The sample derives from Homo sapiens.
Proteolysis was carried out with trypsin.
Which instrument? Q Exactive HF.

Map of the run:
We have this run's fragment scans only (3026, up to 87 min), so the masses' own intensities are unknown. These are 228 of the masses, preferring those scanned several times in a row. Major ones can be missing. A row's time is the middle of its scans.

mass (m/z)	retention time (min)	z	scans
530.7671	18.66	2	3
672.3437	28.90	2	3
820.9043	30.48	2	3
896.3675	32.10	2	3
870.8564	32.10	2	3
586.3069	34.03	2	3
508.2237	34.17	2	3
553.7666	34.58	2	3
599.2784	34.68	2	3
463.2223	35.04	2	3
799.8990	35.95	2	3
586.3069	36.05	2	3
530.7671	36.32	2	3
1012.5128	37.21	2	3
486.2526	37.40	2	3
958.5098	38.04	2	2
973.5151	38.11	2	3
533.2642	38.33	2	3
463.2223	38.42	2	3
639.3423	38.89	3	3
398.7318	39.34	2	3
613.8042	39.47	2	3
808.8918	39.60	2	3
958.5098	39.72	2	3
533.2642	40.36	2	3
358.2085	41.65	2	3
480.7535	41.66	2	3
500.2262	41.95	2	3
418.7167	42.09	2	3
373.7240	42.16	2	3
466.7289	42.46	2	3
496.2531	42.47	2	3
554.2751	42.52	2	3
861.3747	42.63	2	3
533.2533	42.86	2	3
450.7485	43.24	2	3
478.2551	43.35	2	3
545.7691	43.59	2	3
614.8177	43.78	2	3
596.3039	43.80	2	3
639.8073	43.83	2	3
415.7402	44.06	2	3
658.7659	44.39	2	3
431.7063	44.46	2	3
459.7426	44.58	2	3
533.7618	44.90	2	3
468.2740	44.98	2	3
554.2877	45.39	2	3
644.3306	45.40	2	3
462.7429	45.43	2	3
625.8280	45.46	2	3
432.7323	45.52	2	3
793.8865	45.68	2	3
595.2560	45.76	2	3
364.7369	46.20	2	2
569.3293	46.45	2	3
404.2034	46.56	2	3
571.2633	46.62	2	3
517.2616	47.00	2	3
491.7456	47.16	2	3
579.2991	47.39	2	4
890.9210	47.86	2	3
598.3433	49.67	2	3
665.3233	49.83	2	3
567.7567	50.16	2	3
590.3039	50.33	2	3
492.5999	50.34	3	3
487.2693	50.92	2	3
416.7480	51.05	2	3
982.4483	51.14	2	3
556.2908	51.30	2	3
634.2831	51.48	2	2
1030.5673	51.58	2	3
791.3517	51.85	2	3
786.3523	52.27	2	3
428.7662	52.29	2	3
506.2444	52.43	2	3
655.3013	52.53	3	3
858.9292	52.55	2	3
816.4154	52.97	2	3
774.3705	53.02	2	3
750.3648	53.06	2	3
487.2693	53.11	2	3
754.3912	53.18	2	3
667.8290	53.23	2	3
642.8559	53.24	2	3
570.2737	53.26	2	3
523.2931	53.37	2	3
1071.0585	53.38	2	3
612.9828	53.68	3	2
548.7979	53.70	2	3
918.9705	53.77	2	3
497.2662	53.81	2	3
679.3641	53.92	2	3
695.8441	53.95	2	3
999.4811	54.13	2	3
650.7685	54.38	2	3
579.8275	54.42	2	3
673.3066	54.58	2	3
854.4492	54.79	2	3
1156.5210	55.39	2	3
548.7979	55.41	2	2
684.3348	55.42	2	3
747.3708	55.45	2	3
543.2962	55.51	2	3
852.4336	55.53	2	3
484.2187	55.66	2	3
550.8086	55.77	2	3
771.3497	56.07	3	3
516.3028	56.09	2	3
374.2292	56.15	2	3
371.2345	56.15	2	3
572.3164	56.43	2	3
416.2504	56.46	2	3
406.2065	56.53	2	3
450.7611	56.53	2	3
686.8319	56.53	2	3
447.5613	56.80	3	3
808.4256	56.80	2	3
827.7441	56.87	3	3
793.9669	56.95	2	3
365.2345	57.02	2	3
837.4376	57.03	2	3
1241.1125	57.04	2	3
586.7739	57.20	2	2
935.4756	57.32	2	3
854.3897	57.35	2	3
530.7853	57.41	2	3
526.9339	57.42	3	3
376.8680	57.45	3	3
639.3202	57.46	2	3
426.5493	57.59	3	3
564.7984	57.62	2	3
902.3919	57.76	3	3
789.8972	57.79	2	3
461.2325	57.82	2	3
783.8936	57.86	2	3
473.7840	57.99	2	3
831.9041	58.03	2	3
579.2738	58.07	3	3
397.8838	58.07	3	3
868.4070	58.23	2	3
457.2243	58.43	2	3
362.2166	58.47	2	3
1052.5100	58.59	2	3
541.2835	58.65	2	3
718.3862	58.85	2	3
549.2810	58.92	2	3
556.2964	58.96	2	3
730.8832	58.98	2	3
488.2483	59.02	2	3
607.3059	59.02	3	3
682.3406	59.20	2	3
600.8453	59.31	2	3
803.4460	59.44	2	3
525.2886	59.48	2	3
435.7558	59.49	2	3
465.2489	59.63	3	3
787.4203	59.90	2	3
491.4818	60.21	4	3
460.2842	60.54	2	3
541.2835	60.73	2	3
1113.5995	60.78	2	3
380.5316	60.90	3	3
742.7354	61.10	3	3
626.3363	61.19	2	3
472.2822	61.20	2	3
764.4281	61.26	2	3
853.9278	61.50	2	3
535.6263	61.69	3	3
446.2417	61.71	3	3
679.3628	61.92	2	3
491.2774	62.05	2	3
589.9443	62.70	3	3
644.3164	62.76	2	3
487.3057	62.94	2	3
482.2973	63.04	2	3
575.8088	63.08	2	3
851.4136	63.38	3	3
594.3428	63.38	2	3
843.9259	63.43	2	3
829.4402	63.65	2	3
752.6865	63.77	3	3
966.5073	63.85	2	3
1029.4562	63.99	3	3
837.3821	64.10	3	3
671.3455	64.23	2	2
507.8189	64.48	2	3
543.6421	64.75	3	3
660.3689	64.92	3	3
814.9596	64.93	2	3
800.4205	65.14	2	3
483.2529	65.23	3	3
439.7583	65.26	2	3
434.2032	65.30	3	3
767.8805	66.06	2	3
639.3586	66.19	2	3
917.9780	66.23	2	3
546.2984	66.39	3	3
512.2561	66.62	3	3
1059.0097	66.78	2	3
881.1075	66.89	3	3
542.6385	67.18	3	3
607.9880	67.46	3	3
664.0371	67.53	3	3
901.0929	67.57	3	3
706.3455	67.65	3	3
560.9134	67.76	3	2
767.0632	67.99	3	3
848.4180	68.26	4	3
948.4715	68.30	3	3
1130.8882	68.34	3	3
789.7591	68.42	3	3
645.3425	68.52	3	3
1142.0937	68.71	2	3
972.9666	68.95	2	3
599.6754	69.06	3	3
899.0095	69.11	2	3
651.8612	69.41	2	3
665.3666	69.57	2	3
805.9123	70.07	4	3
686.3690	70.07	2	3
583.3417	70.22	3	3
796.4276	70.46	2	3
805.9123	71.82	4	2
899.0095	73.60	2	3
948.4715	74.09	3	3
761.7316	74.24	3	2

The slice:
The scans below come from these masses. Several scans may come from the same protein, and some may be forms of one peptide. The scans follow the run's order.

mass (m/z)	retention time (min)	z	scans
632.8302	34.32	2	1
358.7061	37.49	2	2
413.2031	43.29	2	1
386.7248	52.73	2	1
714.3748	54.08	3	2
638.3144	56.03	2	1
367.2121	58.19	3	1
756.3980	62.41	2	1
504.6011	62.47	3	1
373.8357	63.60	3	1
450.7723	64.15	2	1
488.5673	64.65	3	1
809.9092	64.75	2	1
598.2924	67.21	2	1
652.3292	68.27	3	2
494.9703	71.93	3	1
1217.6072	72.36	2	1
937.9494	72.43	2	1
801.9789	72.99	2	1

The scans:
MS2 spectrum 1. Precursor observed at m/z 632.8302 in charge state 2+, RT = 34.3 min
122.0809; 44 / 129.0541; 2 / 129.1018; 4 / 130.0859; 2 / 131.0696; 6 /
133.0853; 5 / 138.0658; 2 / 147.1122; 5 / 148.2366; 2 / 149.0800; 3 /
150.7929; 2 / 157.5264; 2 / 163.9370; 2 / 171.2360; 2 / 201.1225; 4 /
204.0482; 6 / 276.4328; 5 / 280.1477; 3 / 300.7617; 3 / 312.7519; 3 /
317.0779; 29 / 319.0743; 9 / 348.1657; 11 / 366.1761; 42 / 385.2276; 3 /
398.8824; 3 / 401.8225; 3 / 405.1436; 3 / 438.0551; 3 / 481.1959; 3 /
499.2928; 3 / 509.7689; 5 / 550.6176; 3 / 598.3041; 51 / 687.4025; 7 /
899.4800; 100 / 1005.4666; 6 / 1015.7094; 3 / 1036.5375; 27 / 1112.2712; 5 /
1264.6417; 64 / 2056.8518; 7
Marked peaks:
  147.11 y1
  687.40 y6
  899.48 y8
  1036.54 y9
  366.18 b3
  1005.47 b9
  129.10 y1-18
  130.09 y1-17
  509.77 y9-18^2+
  348.17 b3-18
  201.12 a2
  1264.64 prec
Rank 1: DLHPDLEGQLK - 0.99

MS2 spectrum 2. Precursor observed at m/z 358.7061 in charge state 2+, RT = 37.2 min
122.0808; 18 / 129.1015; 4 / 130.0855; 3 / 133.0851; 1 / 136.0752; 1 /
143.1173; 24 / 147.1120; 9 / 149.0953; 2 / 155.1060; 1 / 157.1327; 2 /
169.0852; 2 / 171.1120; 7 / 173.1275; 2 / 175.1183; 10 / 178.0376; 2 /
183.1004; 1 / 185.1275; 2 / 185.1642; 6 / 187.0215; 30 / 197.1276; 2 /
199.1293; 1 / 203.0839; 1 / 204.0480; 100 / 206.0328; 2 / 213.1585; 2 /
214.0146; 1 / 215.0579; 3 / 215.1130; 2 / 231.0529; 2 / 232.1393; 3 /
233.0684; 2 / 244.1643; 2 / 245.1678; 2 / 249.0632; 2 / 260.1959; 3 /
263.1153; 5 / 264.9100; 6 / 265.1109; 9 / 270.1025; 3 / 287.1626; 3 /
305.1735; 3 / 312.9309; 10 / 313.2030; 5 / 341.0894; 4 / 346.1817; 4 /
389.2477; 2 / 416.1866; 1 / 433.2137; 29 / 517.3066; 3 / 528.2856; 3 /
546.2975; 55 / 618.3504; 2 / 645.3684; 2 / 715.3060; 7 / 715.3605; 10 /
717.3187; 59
Marked peaks:
  175.12 y1
  232.14 y2
  346.18 y3
  433.21 y4
  546.30 y5
  645.37 y6
  171.11 b2
  215.11 y2-17
  416.19 y4-17
  528.29 y5-18
  143.12 a2
Rank 1: AVISNGR - 0.99

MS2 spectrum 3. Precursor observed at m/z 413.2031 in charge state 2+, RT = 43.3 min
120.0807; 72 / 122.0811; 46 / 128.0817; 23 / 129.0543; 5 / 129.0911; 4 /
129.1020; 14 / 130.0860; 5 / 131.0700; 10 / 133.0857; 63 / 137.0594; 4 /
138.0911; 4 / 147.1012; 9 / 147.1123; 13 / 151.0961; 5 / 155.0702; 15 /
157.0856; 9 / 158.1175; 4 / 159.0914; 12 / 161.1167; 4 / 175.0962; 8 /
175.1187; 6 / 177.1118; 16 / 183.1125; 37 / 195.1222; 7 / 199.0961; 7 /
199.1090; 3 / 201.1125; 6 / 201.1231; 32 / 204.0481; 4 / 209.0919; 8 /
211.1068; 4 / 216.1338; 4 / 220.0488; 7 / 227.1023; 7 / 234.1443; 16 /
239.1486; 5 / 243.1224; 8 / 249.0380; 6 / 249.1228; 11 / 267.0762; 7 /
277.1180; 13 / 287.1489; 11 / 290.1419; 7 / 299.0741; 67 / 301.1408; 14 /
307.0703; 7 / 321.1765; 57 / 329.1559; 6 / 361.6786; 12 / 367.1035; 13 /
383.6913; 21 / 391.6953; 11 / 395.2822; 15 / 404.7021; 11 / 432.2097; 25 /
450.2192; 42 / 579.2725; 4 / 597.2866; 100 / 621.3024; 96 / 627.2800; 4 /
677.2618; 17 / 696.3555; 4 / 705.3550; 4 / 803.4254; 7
Marked peaks:
  147.11 y1
  234.14 y2
  321.18 y3
  450.22 y4
  597.29 y5
  696.36 y6
  129.10 y1-18
  130.09 y1-17
  216.13 y2-18
  432.21 y4-18
  579.27 y5-18
  290.14 y5-18^2+
  211.11 b2-18
  201.12 a2
  120.08 immonium F
Rank 1: EVFESSK - 0.99

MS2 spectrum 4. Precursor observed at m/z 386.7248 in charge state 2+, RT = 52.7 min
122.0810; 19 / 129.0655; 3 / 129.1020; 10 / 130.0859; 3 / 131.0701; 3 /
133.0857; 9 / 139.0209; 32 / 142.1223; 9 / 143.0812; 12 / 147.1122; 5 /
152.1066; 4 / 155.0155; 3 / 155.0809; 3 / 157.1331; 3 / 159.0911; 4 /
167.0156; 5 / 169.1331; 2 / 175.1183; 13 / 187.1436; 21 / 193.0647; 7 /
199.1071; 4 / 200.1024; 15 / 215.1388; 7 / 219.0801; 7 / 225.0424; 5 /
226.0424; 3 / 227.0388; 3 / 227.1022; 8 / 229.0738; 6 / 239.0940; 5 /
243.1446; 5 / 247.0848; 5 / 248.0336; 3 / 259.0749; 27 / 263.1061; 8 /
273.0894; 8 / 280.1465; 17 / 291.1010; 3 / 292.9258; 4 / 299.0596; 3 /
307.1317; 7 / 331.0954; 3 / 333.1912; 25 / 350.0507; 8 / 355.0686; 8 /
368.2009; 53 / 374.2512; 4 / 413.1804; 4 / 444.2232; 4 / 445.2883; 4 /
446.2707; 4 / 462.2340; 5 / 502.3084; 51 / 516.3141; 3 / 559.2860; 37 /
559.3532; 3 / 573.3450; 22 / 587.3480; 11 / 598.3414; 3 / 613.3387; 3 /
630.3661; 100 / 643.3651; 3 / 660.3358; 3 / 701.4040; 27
Marked peaks:
  175.12 y1
  374.25 y3
  445.29 y4
  502.31 y5
  573.35 y6
  630.37 y7
  701.40 y8
  143.08 b2
  200.10 b3
  243.14 y5-17^2+
  613.34 y7-17
Rank 1: AAGAGAAKR - 0.99

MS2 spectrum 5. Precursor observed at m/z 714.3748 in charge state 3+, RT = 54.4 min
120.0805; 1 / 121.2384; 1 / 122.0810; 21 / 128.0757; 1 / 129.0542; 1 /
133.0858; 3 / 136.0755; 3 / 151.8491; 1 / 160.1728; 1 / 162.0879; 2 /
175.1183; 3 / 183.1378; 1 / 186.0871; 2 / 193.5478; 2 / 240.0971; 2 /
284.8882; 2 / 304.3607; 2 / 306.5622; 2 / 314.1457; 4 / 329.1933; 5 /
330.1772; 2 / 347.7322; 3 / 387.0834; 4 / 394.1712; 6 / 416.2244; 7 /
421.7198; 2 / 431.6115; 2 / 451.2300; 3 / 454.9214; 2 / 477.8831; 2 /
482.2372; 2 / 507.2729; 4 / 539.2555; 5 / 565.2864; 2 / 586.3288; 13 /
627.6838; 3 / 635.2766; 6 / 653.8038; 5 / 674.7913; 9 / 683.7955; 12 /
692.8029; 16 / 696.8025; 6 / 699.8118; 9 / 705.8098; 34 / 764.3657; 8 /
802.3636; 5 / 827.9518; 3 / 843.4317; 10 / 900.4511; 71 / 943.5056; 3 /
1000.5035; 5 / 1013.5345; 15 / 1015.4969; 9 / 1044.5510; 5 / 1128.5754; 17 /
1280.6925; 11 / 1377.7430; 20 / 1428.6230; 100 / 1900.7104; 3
Marked peaks:
  175.12 y1
  329.19 y3
  416.22 y4
  586.33 y6
  843.43 y8
  900.45 y9
  1013.53 y10
  507.27 y10^2+
  1280.69 y13
  1377.74 y14
  314.15 b4
  482.24 b6
  539.26 b7
  764.37 b10
  1015.50 b13
  1128.58 b14
  128.08 y2-17^2+
  240.10 b3-17
  394.17 b5-17
  186.09 int. QG
  451.23 int. PAGPAG
Rank 1: GAQGPAGPAGPPGLIGEQGISGPR - 0.99

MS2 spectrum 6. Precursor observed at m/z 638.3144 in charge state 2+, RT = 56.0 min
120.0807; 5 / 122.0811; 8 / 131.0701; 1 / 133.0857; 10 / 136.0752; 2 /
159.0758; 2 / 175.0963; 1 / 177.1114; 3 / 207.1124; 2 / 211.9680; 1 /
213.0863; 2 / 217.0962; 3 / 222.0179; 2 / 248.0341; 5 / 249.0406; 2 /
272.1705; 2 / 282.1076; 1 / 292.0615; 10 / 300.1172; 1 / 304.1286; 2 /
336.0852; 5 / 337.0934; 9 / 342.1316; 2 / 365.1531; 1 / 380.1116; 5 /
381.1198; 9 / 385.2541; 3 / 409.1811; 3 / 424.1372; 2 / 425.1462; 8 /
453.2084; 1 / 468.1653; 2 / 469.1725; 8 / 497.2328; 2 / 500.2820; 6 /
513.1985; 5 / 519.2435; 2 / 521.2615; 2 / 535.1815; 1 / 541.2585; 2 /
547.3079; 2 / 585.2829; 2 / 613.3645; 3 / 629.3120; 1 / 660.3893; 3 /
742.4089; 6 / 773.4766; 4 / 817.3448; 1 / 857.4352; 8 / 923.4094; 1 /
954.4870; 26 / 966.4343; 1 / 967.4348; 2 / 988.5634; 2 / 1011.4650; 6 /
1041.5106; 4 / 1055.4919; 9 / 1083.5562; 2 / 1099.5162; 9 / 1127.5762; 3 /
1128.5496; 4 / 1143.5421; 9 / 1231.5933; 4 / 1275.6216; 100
Marked peaks:
  272.17 y2
  385.25 y3
  500.28 y4
  613.36 y5
  742.41 y6
  857.44 y7
  954.49 y8
  1041.51 y9
  521.26 y9^2+
  1128.55 y10
  217.10 b2-18
  304.13 b3-18
  207.11 a2
  629.31 prec-18^2+
  1275.62 prec
  282.11 int. SPD-18
  300.12 int. SPD
  120.08 immonium F
Rank 1: FSSPDEIDLPR - 0.99

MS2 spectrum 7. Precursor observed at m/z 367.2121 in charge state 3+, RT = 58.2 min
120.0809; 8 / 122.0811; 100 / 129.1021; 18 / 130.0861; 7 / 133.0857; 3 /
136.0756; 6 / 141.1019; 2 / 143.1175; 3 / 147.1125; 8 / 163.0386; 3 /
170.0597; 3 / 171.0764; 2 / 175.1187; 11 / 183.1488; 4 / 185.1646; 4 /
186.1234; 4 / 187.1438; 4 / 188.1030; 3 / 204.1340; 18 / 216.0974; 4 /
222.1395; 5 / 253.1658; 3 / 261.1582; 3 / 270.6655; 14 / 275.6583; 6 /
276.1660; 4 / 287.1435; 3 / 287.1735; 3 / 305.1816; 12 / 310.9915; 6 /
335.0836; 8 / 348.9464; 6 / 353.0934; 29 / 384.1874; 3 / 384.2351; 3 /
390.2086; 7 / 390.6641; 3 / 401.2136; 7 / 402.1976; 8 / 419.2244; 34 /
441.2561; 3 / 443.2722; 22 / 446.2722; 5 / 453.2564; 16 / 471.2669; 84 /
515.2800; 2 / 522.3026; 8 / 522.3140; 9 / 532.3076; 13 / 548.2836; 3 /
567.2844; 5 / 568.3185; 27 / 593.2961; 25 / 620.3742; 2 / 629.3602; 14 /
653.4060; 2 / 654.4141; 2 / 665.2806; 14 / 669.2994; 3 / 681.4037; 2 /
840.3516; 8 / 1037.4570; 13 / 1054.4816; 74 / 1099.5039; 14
Marked peaks:
  147.11 y1
  204.13 y2
  305.18 y3
  419.22 y4
  532.31 y5
  629.36 y6
  384.24 b4
  471.27 b5
  568.32 b6
  681.40 b7
  129.10 y1-18
  130.09 y1-17
  186.12 y2-18
  287.17 y3-18
  401.21 y4-18
  402.20 y4-17
  515.28 y5-17
  253.17 b2-17
  453.26 b5-18
  275.66 b6-18^2+
  443.27 a5
  653.41 a7
Rank 1: LRGGSPLNTGK - 0.99

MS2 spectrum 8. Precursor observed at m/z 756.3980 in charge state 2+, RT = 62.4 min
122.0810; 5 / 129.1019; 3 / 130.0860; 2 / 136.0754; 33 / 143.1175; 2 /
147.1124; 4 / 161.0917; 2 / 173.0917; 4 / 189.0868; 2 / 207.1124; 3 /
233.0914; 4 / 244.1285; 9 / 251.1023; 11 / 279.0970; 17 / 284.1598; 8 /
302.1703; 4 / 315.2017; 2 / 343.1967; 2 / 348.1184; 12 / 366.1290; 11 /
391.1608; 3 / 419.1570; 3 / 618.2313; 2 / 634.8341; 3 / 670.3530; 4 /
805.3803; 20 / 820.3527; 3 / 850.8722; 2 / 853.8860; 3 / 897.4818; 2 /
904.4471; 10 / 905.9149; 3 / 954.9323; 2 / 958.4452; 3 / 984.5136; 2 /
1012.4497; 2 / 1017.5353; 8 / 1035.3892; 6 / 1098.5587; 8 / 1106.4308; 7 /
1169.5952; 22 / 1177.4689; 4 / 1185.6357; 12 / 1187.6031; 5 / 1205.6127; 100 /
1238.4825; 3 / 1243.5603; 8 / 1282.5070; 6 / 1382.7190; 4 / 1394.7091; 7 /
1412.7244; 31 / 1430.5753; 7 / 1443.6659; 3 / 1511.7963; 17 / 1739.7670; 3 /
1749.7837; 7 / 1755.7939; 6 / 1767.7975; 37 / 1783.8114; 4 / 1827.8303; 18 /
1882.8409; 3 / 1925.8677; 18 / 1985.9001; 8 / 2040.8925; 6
Marked peaks:
  147.11 y1
  897.48 y7
  984.51 y8
  1098.56 y9
  1169.60 y10
  634.83 y11^2+
  670.35 y12^2+
  173.09 b2
  244.13 b3
  343.20 b4
  129.10 y1-18
  130.09 y1-17
  315.20 a4
  136.08 immonium Y
Rank 1: TAAVANSMNYLTKK - 0.99

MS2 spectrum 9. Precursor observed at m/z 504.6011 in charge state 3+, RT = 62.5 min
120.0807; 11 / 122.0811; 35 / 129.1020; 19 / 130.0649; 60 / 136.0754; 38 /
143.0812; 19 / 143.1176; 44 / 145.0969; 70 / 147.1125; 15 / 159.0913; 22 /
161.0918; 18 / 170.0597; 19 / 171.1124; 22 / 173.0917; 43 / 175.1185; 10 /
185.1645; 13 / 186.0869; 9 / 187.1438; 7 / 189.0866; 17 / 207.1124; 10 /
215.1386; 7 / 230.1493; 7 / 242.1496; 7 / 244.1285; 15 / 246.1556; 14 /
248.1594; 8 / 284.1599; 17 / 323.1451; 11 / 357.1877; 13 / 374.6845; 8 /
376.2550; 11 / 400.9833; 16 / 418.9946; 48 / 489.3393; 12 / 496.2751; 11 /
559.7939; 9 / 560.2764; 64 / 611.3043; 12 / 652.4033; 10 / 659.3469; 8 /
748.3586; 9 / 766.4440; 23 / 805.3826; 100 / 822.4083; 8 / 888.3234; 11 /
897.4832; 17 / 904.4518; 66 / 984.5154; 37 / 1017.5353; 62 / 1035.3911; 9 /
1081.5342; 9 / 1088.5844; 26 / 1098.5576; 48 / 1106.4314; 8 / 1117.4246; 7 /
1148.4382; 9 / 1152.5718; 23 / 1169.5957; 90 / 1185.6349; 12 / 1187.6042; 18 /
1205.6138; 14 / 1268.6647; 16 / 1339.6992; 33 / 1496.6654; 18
Same neutral mass as scan 8, in a different charge state and at about the same time. The peaks in common include that scan's b2, b3, y1, y7, y8, y9 and y10.
Marked peaks:
  147.11 y1
  376.26 y3
  489.34 y4
  652.40 y5
  766.44 y6
  897.48 y7
  984.52 y8
  1098.56 y9
  1169.60 y10
  1268.66 y11
  1339.70 y12
  173.09 b2
  244.13 b3
  129.10 y1-18
  1081.53 y9-17
  1152.57 y10-17
  145.10 a2
  242.15 int. AAV
  136.08 immonium Y
Rank 1: TAAVANSMNYLTKK - 0.98

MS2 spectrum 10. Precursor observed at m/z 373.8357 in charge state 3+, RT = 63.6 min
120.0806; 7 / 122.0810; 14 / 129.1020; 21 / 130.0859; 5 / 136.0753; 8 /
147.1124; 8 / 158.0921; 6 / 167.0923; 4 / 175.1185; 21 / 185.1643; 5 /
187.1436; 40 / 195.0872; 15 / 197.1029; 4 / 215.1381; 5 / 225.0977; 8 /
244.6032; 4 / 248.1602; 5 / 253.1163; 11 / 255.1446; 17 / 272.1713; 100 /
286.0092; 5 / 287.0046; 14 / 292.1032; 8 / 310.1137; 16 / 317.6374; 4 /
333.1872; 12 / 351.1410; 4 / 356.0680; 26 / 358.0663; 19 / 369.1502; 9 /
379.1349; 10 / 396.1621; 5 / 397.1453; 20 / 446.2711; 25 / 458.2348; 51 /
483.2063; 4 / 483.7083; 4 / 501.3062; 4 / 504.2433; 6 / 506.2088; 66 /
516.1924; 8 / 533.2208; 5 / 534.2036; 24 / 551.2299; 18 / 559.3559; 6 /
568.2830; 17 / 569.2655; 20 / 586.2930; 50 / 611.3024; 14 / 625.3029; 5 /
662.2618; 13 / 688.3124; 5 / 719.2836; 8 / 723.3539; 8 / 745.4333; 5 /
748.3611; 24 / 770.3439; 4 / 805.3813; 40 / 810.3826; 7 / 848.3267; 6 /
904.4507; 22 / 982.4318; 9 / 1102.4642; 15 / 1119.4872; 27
Marked peaks:
  175.12 y1
  723.35 y7
  397.15 b4
  551.23 b6
  158.09 y1-17
  379.13 b4-18
  533.22 b6-18
  369.15 a4
  1119.49 prec
Rank 1: DSGHPGHAEGR - 0.90

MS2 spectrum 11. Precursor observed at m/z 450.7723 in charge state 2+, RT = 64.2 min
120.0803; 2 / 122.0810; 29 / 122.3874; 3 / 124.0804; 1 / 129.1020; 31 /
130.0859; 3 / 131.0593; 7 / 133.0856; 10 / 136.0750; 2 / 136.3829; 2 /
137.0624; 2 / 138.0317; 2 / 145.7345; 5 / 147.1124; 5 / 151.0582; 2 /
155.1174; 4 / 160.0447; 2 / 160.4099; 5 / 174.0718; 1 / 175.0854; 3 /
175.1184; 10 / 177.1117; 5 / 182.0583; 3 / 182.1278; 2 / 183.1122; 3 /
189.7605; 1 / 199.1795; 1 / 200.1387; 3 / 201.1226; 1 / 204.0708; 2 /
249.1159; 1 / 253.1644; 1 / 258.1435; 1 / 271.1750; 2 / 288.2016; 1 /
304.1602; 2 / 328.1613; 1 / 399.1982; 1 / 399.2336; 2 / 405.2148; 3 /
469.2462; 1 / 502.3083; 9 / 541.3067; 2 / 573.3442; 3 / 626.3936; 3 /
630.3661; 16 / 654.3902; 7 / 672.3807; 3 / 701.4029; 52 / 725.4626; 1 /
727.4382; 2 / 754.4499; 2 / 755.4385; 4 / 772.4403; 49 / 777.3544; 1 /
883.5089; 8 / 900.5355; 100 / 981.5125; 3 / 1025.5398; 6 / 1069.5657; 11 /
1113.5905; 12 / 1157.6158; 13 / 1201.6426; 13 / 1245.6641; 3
Relative to scan 4, this peptide measures about 128.09 Da heavier. Recurring here: scan 4's y1, y5, y6, y7 and y8. Shifted by that mass: scan 4's b2 to 271.18 (b3 here).
Marked peaks:
  175.12 y1
  502.31 y5
  573.34 y6
  630.37 y7
  701.40 y8
  772.44 y9
  200.14 b2
  271.18 b3
  399.23 b5
  182.13 b2-18
  183.11 b2-17
  253.16 b3-18
  900.54 prec
Rank 1: KAAGAGAAKR - 0.99

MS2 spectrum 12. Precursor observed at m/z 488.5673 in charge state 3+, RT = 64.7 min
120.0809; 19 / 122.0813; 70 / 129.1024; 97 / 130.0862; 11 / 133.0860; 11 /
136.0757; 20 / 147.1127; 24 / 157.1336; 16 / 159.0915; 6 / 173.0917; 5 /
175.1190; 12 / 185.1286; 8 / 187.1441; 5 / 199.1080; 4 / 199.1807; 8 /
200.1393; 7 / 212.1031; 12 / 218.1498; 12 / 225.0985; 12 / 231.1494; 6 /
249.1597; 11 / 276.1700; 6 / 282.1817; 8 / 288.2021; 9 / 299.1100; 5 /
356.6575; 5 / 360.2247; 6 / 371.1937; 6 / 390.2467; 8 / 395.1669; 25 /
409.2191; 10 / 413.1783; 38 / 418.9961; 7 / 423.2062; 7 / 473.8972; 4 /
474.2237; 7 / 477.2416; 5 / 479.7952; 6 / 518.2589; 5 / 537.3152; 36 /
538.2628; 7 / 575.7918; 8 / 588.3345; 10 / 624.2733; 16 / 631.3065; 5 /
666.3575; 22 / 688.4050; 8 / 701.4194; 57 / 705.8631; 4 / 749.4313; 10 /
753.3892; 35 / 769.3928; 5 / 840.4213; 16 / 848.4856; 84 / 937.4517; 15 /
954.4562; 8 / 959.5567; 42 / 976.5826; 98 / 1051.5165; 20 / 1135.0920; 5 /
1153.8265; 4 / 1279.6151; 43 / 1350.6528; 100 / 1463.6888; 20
Marked peaks:
  147.11 y1
  390.25 y3
  537.32 y4
  666.36 y5
  753.39 y6
  840.42 y7
  954.46 y8
  1051.52 y9
  225.10 b2
  413.18 b4
  624.27 b6
  129.10 y1-18
  130.09 y1-17
  395.17 b4-18
  1463.69 prec
  120.08 immonium F
Rank 1: HSSTPNSSEFSRK - 0.99

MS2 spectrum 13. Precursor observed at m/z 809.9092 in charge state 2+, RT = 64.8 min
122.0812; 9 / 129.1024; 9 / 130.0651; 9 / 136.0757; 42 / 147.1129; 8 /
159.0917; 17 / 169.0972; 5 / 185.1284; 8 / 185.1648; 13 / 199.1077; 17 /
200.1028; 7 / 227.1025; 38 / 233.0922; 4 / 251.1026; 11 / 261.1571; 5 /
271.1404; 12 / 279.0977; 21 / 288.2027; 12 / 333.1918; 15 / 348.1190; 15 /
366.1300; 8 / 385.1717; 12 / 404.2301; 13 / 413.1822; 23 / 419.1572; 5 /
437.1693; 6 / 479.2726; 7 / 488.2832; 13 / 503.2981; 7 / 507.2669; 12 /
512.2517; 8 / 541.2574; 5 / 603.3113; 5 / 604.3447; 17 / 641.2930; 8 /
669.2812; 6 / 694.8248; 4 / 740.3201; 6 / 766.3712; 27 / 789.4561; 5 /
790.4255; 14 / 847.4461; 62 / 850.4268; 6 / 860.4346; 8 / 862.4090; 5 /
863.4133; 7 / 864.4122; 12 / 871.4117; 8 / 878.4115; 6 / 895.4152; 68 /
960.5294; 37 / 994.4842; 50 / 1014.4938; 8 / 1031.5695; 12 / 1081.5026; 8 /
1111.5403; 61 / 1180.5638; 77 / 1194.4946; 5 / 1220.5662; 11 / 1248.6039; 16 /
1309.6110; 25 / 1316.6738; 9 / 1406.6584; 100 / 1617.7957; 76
Marked peaks:
  288.20 y2
  488.28 y4
  603.31 y5
  766.37 y6
  895.42 y7
  994.48 y8
  1180.56 y9
  1309.61 y10
  1406.66 y11
  694.82 y11-18^2+
  185.16 a2
  413.18 int. PEW
  512.25 int. VPEW
  641.29 int. PEWVE
  136.08 immonium Y
  159.09 immonium W
Rank 1: IVPEWVEYDAEIR - 0.99

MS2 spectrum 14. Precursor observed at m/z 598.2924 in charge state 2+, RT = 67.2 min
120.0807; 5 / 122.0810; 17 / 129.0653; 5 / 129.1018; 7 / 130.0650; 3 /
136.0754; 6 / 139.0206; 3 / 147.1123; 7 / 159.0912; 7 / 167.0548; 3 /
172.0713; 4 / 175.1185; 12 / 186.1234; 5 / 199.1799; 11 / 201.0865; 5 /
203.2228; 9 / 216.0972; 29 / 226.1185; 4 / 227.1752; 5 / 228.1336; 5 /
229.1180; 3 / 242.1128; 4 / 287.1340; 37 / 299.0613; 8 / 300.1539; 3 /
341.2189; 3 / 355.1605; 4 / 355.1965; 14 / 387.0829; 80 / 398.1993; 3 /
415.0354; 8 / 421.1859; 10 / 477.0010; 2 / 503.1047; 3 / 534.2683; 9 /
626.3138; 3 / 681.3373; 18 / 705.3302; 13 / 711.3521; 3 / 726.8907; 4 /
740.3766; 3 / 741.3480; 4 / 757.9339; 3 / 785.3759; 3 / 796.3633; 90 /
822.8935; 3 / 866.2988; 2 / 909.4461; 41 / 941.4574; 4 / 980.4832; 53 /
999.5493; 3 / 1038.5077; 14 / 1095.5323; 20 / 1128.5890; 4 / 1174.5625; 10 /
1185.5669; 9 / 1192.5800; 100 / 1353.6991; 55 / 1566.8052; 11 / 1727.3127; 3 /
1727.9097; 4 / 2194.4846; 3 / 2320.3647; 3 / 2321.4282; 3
Marked peaks:
  175.12 y1
  421.19 y3
  534.27 y4
  681.34 y5
  796.36 y6
  909.45 y7
  980.48 y8
  216.10 b2
  287.13 b3
  300.15 int. AID
  120.08 immonium F
Rank 1: TNAIDFLMDR - 0.99

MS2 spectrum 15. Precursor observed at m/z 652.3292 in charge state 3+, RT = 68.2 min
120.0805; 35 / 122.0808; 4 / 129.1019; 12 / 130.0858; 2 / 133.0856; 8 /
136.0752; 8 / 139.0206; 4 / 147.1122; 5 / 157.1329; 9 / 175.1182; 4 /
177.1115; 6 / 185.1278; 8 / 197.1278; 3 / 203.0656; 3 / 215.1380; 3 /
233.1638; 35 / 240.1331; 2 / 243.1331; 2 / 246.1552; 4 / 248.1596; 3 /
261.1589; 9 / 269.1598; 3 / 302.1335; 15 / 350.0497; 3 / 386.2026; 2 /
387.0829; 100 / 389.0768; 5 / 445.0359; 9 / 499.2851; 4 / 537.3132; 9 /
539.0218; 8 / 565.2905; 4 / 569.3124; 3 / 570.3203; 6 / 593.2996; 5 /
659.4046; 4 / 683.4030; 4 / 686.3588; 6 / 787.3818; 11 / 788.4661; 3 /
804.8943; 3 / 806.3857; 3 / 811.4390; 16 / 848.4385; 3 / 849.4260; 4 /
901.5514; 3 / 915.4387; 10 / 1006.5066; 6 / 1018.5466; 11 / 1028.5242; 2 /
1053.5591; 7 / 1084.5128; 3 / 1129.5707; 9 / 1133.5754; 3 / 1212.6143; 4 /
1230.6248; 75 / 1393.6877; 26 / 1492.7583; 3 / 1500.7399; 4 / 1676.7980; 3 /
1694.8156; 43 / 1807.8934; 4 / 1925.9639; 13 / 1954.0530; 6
Marked peaks:
  147.11 y1
  248.16 y2
  686.36 y6
  1018.55 y9
  1133.58 y10
  1230.62 y11
  1393.69 y12
  1492.76 y13
  1694.82 y15
  1807.89 y16
  261.16 b2
  129.10 y1-18
  130.09 y1-17
  1212.61 y11-18
  1676.80 y15-18
  233.16 a2
  197.13 int. LT-18
  203.07 int. SD
  215.14 int. LT
  302.13 int. SDV
  120.08 immonium F
  136.08 immonium Y
Rank 1: FLSDVYPDGFKGHMLTK - 0.99
Likely interfering peptide: IAAGEKIPLSQEEITLQGHAFEAR/4 at m/z 652.85, with y1 175.12, b2 185.13, y2 246.16, b6 570.32, y5 593.30, b7 683.40, y7 787.38, y8 915.44, y9 1028.52, y10 1129.57, y13 1500.74, y17 1925.96

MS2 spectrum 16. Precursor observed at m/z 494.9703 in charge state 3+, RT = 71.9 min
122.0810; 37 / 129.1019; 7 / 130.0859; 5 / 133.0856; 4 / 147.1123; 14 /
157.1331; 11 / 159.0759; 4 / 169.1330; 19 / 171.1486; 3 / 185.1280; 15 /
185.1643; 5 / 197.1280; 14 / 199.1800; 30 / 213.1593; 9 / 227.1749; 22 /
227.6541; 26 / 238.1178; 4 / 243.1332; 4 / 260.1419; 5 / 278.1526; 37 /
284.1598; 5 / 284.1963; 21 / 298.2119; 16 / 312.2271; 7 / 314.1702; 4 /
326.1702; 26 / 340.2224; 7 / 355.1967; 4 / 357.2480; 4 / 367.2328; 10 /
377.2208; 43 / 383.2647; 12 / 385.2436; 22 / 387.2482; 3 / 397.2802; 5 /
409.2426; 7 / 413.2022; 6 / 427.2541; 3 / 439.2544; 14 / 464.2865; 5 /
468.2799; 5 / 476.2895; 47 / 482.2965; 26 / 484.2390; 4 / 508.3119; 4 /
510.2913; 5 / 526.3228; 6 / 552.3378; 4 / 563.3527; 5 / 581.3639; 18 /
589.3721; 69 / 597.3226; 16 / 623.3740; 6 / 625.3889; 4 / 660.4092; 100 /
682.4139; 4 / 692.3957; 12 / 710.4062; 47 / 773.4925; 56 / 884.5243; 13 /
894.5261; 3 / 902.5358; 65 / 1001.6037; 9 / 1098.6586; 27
Marked peaks:
  147.11 y1
  278.15 y2
  377.22 y3
  476.29 y4
  589.37 y5
  660.41 y6
  773.49 y7
  387.25 y7^2+
  902.54 y8
  1001.60 y9
  1098.66 y10
  227.17 b2
  298.21 b3
  385.24 b4
  482.30 b5
  581.36 b6
  710.41 b7
  894.53 b9
  129.10 y1-18
  130.09 y1-17
  260.14 y2-18
  884.52 y8-18
  367.23 b4-18
  464.29 b5-18
  563.35 b6-18
  692.40 b7-18
  199.18 a2
  357.25 a4
  682.41 a7
  157.13 int. LA-28
  159.08 int. AS
  169.13 int. PV-28
  185.13 int. LA
  185.16 int. LV-28
  197.13 int. PV
  213.16 int. LV
  243.13 int. EL
  284.16 int. SPV
  284.20 int. ALV
  312.23 int. LVV
  314.17 int. ELA
  326.17 int. PVE
  355.20 int. ASPV
  383.26 int. ALVV
  397.28 int. LALV
  413.20 int. SPVE
  427.25 int. ELAL
  439.25 int. PVEL
  510.29 int. PVELA
  623.37 int. PVELAL
Rank 1: ILASPVELALVVMK - 0.99

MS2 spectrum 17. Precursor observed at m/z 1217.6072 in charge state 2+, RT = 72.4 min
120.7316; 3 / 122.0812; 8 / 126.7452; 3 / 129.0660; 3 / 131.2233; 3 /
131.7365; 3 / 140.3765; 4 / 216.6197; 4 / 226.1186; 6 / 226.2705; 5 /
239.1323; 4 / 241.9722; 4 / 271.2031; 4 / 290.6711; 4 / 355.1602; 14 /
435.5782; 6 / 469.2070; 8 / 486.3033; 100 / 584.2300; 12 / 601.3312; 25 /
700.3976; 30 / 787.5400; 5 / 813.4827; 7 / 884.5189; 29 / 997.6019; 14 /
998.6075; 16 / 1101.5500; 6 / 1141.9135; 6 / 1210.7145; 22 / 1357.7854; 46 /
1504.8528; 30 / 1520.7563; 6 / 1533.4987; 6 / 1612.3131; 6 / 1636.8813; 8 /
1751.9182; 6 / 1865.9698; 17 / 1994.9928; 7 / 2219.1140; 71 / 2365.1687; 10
Marked peaks:
  486.30 y4
  601.33 y5
  700.40 y6
  813.48 y7
  884.52 y8
  997.60 y9
  1210.71 y11
  1357.79 y12
  1504.85 y13
  2219.11 y19
  1101.55 y19-17^2+
  226.12 int. PQ
  355.16 int. PQE
  469.21 int. NPQE
  584.23 int. PQEND
  998.61 y9 iso1
Rank 1: TNPQENDMFFNVIAIVDPLTR - 0.99

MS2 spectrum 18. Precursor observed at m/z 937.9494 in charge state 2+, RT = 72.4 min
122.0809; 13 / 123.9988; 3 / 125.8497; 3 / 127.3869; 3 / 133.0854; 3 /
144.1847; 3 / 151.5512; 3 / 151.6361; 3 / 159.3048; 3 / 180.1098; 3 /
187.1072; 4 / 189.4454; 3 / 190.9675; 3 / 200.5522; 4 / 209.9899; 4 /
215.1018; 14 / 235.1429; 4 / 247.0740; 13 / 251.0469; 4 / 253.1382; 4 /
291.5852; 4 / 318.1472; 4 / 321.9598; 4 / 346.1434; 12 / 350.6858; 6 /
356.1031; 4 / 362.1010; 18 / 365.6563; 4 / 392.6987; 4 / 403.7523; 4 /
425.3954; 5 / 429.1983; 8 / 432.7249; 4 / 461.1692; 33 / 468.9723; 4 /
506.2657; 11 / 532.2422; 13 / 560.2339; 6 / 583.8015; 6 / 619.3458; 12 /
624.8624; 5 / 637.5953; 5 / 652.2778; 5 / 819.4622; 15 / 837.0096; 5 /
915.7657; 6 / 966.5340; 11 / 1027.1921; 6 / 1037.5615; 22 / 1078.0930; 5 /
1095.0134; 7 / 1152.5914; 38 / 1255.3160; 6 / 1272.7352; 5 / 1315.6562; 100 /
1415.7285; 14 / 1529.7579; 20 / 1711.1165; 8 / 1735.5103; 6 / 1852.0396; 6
Marked peaks:
  506.27 y4
  619.35 y5
  819.46 y7
  966.53 y8
  1037.56 y9
  1152.59 y10
  1315.66 y11
  1529.76 y13
  215.10 b2
  346.14 b3
  461.17 b4
  560.23 b5
  187.11 a2
  318.15 a3
  532.24 a5
  247.07 int. DM
  362.10 int. DMD
Rank 1: VDMDVYDAFSILDMLK - 0.99

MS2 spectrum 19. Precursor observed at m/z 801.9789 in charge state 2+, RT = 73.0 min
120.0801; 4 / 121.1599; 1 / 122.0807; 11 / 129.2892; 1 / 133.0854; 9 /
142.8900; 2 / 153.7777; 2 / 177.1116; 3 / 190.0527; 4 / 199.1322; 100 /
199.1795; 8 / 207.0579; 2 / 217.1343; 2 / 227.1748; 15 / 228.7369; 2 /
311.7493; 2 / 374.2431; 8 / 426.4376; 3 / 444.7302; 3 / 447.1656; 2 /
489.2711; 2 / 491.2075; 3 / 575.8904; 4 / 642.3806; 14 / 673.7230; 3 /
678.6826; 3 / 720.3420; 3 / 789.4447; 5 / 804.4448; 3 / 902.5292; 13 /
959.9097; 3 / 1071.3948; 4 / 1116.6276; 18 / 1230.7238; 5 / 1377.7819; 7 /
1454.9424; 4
Marked peaks:
  642.38 y6
  789.44 y7
  902.53 y8
  1116.63 y10
  227.17 b2
  374.24 b3
  199.18 a2
  489.27 int. LFLD
  120.08 immonium F
Rank 1: ILFLDVLFPLAVDK - 0.90

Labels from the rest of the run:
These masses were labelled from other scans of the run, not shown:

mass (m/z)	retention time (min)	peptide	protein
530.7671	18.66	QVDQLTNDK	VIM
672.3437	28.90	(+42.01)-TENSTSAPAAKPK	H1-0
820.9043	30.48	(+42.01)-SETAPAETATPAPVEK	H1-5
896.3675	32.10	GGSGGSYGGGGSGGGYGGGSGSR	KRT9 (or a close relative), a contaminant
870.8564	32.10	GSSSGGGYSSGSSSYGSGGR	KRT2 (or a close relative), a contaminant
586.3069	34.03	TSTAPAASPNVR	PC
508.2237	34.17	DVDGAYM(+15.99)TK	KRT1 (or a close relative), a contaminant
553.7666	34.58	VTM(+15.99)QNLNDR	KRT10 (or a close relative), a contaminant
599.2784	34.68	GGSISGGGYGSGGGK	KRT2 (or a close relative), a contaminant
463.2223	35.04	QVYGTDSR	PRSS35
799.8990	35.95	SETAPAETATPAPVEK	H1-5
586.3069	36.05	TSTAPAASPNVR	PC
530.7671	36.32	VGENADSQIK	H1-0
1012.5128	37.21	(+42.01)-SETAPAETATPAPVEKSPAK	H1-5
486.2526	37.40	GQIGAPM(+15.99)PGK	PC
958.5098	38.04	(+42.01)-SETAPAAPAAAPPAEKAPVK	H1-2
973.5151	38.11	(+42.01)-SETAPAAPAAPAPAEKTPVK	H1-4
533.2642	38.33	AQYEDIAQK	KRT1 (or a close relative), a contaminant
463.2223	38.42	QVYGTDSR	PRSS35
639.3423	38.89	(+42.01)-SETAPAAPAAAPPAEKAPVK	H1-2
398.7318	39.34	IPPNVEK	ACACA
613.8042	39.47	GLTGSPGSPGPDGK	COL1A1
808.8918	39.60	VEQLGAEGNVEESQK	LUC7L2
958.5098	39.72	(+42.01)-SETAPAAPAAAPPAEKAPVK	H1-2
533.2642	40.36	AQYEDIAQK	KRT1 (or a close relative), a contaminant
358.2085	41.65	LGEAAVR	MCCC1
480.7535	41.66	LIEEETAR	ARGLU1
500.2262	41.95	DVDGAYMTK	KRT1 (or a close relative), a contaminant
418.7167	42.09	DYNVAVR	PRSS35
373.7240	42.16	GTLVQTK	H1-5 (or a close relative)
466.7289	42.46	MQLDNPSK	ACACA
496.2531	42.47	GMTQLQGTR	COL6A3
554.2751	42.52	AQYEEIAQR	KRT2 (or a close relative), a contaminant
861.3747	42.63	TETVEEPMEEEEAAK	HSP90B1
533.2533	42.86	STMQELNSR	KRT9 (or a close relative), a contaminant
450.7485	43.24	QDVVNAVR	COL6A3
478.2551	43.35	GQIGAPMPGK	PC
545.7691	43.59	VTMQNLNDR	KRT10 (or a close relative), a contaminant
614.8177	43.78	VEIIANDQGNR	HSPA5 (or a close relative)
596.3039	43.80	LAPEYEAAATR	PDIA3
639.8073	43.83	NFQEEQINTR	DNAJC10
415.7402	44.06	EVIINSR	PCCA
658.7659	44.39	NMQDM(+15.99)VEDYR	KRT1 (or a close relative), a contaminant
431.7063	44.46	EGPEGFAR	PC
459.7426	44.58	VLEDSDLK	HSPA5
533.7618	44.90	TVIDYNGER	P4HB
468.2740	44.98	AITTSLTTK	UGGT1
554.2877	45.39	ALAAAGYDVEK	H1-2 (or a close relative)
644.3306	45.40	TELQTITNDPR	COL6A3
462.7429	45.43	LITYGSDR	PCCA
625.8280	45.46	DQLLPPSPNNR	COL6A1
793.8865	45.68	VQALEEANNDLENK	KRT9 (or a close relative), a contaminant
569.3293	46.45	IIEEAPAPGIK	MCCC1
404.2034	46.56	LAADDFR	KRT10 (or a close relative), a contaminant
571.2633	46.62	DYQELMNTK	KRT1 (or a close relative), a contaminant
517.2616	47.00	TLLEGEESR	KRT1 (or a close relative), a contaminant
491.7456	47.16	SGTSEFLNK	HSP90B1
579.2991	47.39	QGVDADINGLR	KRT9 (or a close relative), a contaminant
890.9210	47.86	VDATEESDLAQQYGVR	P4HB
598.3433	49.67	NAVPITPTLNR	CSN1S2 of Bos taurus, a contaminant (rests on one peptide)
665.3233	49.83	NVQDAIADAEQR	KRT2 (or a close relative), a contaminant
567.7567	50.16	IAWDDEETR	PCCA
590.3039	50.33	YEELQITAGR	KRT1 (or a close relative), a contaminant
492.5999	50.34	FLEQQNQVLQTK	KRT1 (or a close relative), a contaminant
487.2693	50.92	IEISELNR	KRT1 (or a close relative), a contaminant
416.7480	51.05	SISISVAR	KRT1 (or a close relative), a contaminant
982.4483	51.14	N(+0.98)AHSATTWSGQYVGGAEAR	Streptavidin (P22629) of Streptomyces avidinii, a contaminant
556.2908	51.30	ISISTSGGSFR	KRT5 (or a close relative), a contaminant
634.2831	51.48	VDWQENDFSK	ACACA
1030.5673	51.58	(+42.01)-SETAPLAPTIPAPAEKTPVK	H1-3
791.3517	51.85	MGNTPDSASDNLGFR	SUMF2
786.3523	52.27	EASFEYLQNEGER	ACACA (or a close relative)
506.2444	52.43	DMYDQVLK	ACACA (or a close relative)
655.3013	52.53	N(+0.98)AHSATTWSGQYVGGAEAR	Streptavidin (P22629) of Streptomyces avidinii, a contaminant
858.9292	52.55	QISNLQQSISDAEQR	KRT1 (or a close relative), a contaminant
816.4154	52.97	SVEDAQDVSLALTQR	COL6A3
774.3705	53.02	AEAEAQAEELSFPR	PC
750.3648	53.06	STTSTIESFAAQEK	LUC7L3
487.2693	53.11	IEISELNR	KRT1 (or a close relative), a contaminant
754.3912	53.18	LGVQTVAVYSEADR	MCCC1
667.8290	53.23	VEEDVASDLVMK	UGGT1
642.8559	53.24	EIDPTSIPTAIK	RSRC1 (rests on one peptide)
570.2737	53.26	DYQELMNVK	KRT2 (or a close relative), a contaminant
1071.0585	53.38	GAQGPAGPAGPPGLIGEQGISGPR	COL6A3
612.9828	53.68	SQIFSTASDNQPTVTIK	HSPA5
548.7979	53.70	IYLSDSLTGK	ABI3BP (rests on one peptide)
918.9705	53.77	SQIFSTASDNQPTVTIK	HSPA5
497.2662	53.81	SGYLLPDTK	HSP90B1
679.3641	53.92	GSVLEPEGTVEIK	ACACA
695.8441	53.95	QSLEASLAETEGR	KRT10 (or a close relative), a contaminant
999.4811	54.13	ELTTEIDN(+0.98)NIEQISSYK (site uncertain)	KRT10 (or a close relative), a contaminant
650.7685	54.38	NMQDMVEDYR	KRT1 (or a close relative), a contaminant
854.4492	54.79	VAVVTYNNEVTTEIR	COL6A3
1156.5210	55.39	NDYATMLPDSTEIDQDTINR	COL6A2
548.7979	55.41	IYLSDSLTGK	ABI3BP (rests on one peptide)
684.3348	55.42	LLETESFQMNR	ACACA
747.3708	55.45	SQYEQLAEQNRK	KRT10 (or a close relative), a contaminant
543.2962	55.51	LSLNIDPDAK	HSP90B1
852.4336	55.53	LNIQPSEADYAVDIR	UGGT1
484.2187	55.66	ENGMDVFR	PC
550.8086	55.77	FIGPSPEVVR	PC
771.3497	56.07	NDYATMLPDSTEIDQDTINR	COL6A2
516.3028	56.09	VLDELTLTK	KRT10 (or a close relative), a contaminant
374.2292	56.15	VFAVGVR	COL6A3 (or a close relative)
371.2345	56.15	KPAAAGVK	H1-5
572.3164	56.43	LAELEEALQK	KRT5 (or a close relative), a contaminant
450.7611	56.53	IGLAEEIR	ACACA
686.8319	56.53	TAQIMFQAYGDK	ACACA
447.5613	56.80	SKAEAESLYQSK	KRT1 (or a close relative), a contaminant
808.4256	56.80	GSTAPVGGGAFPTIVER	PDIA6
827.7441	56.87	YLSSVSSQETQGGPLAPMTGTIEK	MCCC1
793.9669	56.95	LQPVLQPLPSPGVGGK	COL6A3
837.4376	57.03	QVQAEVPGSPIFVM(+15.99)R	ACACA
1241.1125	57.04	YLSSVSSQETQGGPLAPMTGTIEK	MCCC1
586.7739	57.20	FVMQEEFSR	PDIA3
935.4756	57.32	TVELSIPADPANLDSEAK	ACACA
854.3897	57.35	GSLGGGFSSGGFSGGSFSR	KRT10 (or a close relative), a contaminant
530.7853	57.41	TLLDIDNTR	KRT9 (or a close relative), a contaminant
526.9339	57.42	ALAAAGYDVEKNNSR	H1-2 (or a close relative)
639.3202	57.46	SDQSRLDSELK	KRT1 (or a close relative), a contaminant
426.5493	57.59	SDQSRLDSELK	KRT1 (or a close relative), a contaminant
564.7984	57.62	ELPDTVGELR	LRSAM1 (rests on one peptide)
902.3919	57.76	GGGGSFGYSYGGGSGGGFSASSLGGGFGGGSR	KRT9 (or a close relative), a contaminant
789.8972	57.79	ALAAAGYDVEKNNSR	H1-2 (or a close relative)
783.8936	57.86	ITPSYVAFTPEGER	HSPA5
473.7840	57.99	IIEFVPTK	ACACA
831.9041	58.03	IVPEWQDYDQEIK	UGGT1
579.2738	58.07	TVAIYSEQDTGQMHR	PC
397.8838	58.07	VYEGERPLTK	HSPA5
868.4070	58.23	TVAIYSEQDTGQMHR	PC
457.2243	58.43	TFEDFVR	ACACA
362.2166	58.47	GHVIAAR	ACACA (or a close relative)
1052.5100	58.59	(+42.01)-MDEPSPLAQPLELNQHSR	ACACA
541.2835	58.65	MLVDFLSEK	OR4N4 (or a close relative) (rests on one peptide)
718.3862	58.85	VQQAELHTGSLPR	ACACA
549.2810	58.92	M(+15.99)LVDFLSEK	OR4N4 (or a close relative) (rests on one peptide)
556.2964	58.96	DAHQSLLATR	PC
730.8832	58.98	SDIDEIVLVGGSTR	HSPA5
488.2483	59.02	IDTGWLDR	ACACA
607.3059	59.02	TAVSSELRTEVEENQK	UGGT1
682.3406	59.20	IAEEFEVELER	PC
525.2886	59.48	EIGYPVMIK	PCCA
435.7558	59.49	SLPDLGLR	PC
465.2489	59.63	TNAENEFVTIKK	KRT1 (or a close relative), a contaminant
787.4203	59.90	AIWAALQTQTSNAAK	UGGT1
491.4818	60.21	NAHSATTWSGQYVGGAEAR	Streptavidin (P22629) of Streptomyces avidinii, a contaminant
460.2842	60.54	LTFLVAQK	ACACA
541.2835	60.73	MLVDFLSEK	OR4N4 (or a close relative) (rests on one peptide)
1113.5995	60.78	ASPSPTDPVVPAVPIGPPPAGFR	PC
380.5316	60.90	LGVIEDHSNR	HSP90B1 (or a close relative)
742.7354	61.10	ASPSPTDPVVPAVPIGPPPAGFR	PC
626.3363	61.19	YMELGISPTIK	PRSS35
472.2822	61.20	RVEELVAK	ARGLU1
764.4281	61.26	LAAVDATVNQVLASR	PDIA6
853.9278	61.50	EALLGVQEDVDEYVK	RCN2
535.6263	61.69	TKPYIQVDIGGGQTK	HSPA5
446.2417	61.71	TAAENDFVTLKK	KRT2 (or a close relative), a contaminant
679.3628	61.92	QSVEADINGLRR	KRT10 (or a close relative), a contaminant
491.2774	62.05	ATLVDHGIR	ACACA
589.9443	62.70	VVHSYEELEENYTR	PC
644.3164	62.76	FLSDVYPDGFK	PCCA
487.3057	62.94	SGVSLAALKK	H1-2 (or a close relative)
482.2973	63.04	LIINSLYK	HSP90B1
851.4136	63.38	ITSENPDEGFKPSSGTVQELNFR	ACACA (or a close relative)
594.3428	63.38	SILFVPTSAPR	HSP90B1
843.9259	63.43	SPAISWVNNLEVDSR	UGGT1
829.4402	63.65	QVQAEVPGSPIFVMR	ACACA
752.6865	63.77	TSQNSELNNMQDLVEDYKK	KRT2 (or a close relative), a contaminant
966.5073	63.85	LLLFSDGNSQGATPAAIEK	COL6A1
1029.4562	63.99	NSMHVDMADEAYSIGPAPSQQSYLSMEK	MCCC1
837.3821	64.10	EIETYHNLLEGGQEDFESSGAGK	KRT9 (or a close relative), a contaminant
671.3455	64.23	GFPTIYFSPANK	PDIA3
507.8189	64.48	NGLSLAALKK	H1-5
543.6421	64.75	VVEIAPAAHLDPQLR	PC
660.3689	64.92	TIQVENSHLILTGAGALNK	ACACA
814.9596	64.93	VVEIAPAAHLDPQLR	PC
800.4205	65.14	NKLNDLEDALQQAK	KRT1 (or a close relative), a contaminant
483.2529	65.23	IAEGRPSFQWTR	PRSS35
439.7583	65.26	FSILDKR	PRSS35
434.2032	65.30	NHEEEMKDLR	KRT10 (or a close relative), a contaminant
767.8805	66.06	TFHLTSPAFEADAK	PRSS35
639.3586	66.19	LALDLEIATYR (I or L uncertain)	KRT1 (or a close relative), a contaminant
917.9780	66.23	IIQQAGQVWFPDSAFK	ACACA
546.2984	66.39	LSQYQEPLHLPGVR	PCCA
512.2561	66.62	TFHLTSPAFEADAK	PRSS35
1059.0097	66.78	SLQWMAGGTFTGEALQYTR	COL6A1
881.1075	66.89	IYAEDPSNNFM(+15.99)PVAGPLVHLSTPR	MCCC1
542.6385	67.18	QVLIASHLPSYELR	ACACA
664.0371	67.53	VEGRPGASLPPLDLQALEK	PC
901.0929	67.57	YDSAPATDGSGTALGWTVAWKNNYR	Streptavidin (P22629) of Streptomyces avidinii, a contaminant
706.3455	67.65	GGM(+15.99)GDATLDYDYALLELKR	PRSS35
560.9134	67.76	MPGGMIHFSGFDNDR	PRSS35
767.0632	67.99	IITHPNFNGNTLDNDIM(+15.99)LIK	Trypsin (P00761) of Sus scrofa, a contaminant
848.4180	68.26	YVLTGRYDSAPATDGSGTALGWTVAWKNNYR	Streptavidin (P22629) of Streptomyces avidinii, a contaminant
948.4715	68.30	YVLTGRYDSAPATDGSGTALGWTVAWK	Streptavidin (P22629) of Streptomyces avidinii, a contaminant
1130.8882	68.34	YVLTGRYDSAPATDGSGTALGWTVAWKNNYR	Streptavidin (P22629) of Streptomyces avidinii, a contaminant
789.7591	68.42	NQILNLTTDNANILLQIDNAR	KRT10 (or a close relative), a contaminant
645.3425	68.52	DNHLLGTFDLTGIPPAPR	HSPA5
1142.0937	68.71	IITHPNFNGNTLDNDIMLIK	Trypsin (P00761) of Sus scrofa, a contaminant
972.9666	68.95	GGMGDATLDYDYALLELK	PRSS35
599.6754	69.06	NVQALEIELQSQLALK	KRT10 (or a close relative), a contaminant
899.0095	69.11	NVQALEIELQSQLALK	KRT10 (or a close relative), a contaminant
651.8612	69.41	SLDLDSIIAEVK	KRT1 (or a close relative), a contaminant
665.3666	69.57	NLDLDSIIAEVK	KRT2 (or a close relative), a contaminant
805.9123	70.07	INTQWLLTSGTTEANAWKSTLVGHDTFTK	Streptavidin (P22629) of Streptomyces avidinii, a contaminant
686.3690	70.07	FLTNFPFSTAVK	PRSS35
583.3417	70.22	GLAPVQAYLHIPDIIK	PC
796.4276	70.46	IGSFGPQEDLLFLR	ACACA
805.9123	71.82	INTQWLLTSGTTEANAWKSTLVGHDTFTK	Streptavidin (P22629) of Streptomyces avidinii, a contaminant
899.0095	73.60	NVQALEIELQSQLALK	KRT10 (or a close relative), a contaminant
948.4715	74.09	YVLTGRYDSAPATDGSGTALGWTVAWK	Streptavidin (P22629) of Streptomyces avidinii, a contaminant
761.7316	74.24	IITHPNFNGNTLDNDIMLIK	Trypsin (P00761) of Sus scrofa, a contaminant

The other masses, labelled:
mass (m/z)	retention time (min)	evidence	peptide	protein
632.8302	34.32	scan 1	DLHPDLEGQLK	UGGT1
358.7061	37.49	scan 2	AVISNGR	UGGT1
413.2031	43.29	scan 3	EVFESSK	UGGT1
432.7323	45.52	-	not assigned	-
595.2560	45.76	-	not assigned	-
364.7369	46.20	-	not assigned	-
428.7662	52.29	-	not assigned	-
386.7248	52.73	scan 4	AAGAGAAKR	H1-5
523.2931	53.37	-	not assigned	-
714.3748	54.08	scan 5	GAQGPAGPAGPPGLIGEQGISGPR	COL6A3
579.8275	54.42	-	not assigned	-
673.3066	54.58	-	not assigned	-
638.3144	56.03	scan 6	FSSPDEIDLPR	MIA3
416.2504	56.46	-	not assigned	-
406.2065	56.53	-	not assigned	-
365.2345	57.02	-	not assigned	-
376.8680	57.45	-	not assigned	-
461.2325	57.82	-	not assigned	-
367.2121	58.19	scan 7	LRGGSPLNTGK	COL6A3
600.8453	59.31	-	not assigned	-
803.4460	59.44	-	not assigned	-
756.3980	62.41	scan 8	TAAVANSMNYLTKK	UGGT1
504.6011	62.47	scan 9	TAAVANSMNYLTKK	UGGT1
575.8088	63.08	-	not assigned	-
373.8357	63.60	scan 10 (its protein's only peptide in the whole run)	DSGHPGHAEGR	TRMT44 (rests on one peptide)
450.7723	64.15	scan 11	KAAGAGAAKR	H1-5
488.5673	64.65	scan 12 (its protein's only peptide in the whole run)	HSSTPNSSEFSRK	SREK1IP1 (rests on one peptide)
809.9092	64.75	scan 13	IVPEWVEYDAEIR	UGGT2
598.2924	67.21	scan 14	TNAIDFLMDR	UGGT2
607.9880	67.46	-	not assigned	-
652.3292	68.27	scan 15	FLSDVYPDGFKGHMLTK	PCCA
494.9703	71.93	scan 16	ILASPVELALVVMK	UGGT1
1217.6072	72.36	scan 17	TNPQENDMFFNVIAIVDPLTR	UGGT2
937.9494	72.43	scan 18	VDMDVYDAFSILDMLK	UGGT2
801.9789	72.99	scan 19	ILFLDVLFPLAVDK	UGGT2

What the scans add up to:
- Scans 1, 2, 3, 8, 9 and 16: 5 peptides of UDP-glucose:glycoprotein glucosyltransferase 1 (UGGT1, Q9NYU2). These scans cover residues 292-302, 334-347, 732-745, 863-869 and 892-898 of its 1555 residues.
- Scans 4 and 11: 2 peptides of Histone H1.5 (H1-5, P16401). These scans cover residues 27-36 of its 226 residues.
- Scans 5 and 7: 2 peptides of Collagen alpha-3(VI) chain (COL6A3, P12111). These scans cover residues 1508-1518 and 2228-2251 of its 3177 residues.
- Scans 13, 14, 17, 18 and 19: 5 peptides of UDP-glucose:glycoprotein glucosyltransferase 2 (UGGT2, Q9NYU1). These scans cover residues 386-401, 666-675, 956-976, 1315-1328 and 1484-1496 of its 1516 residues.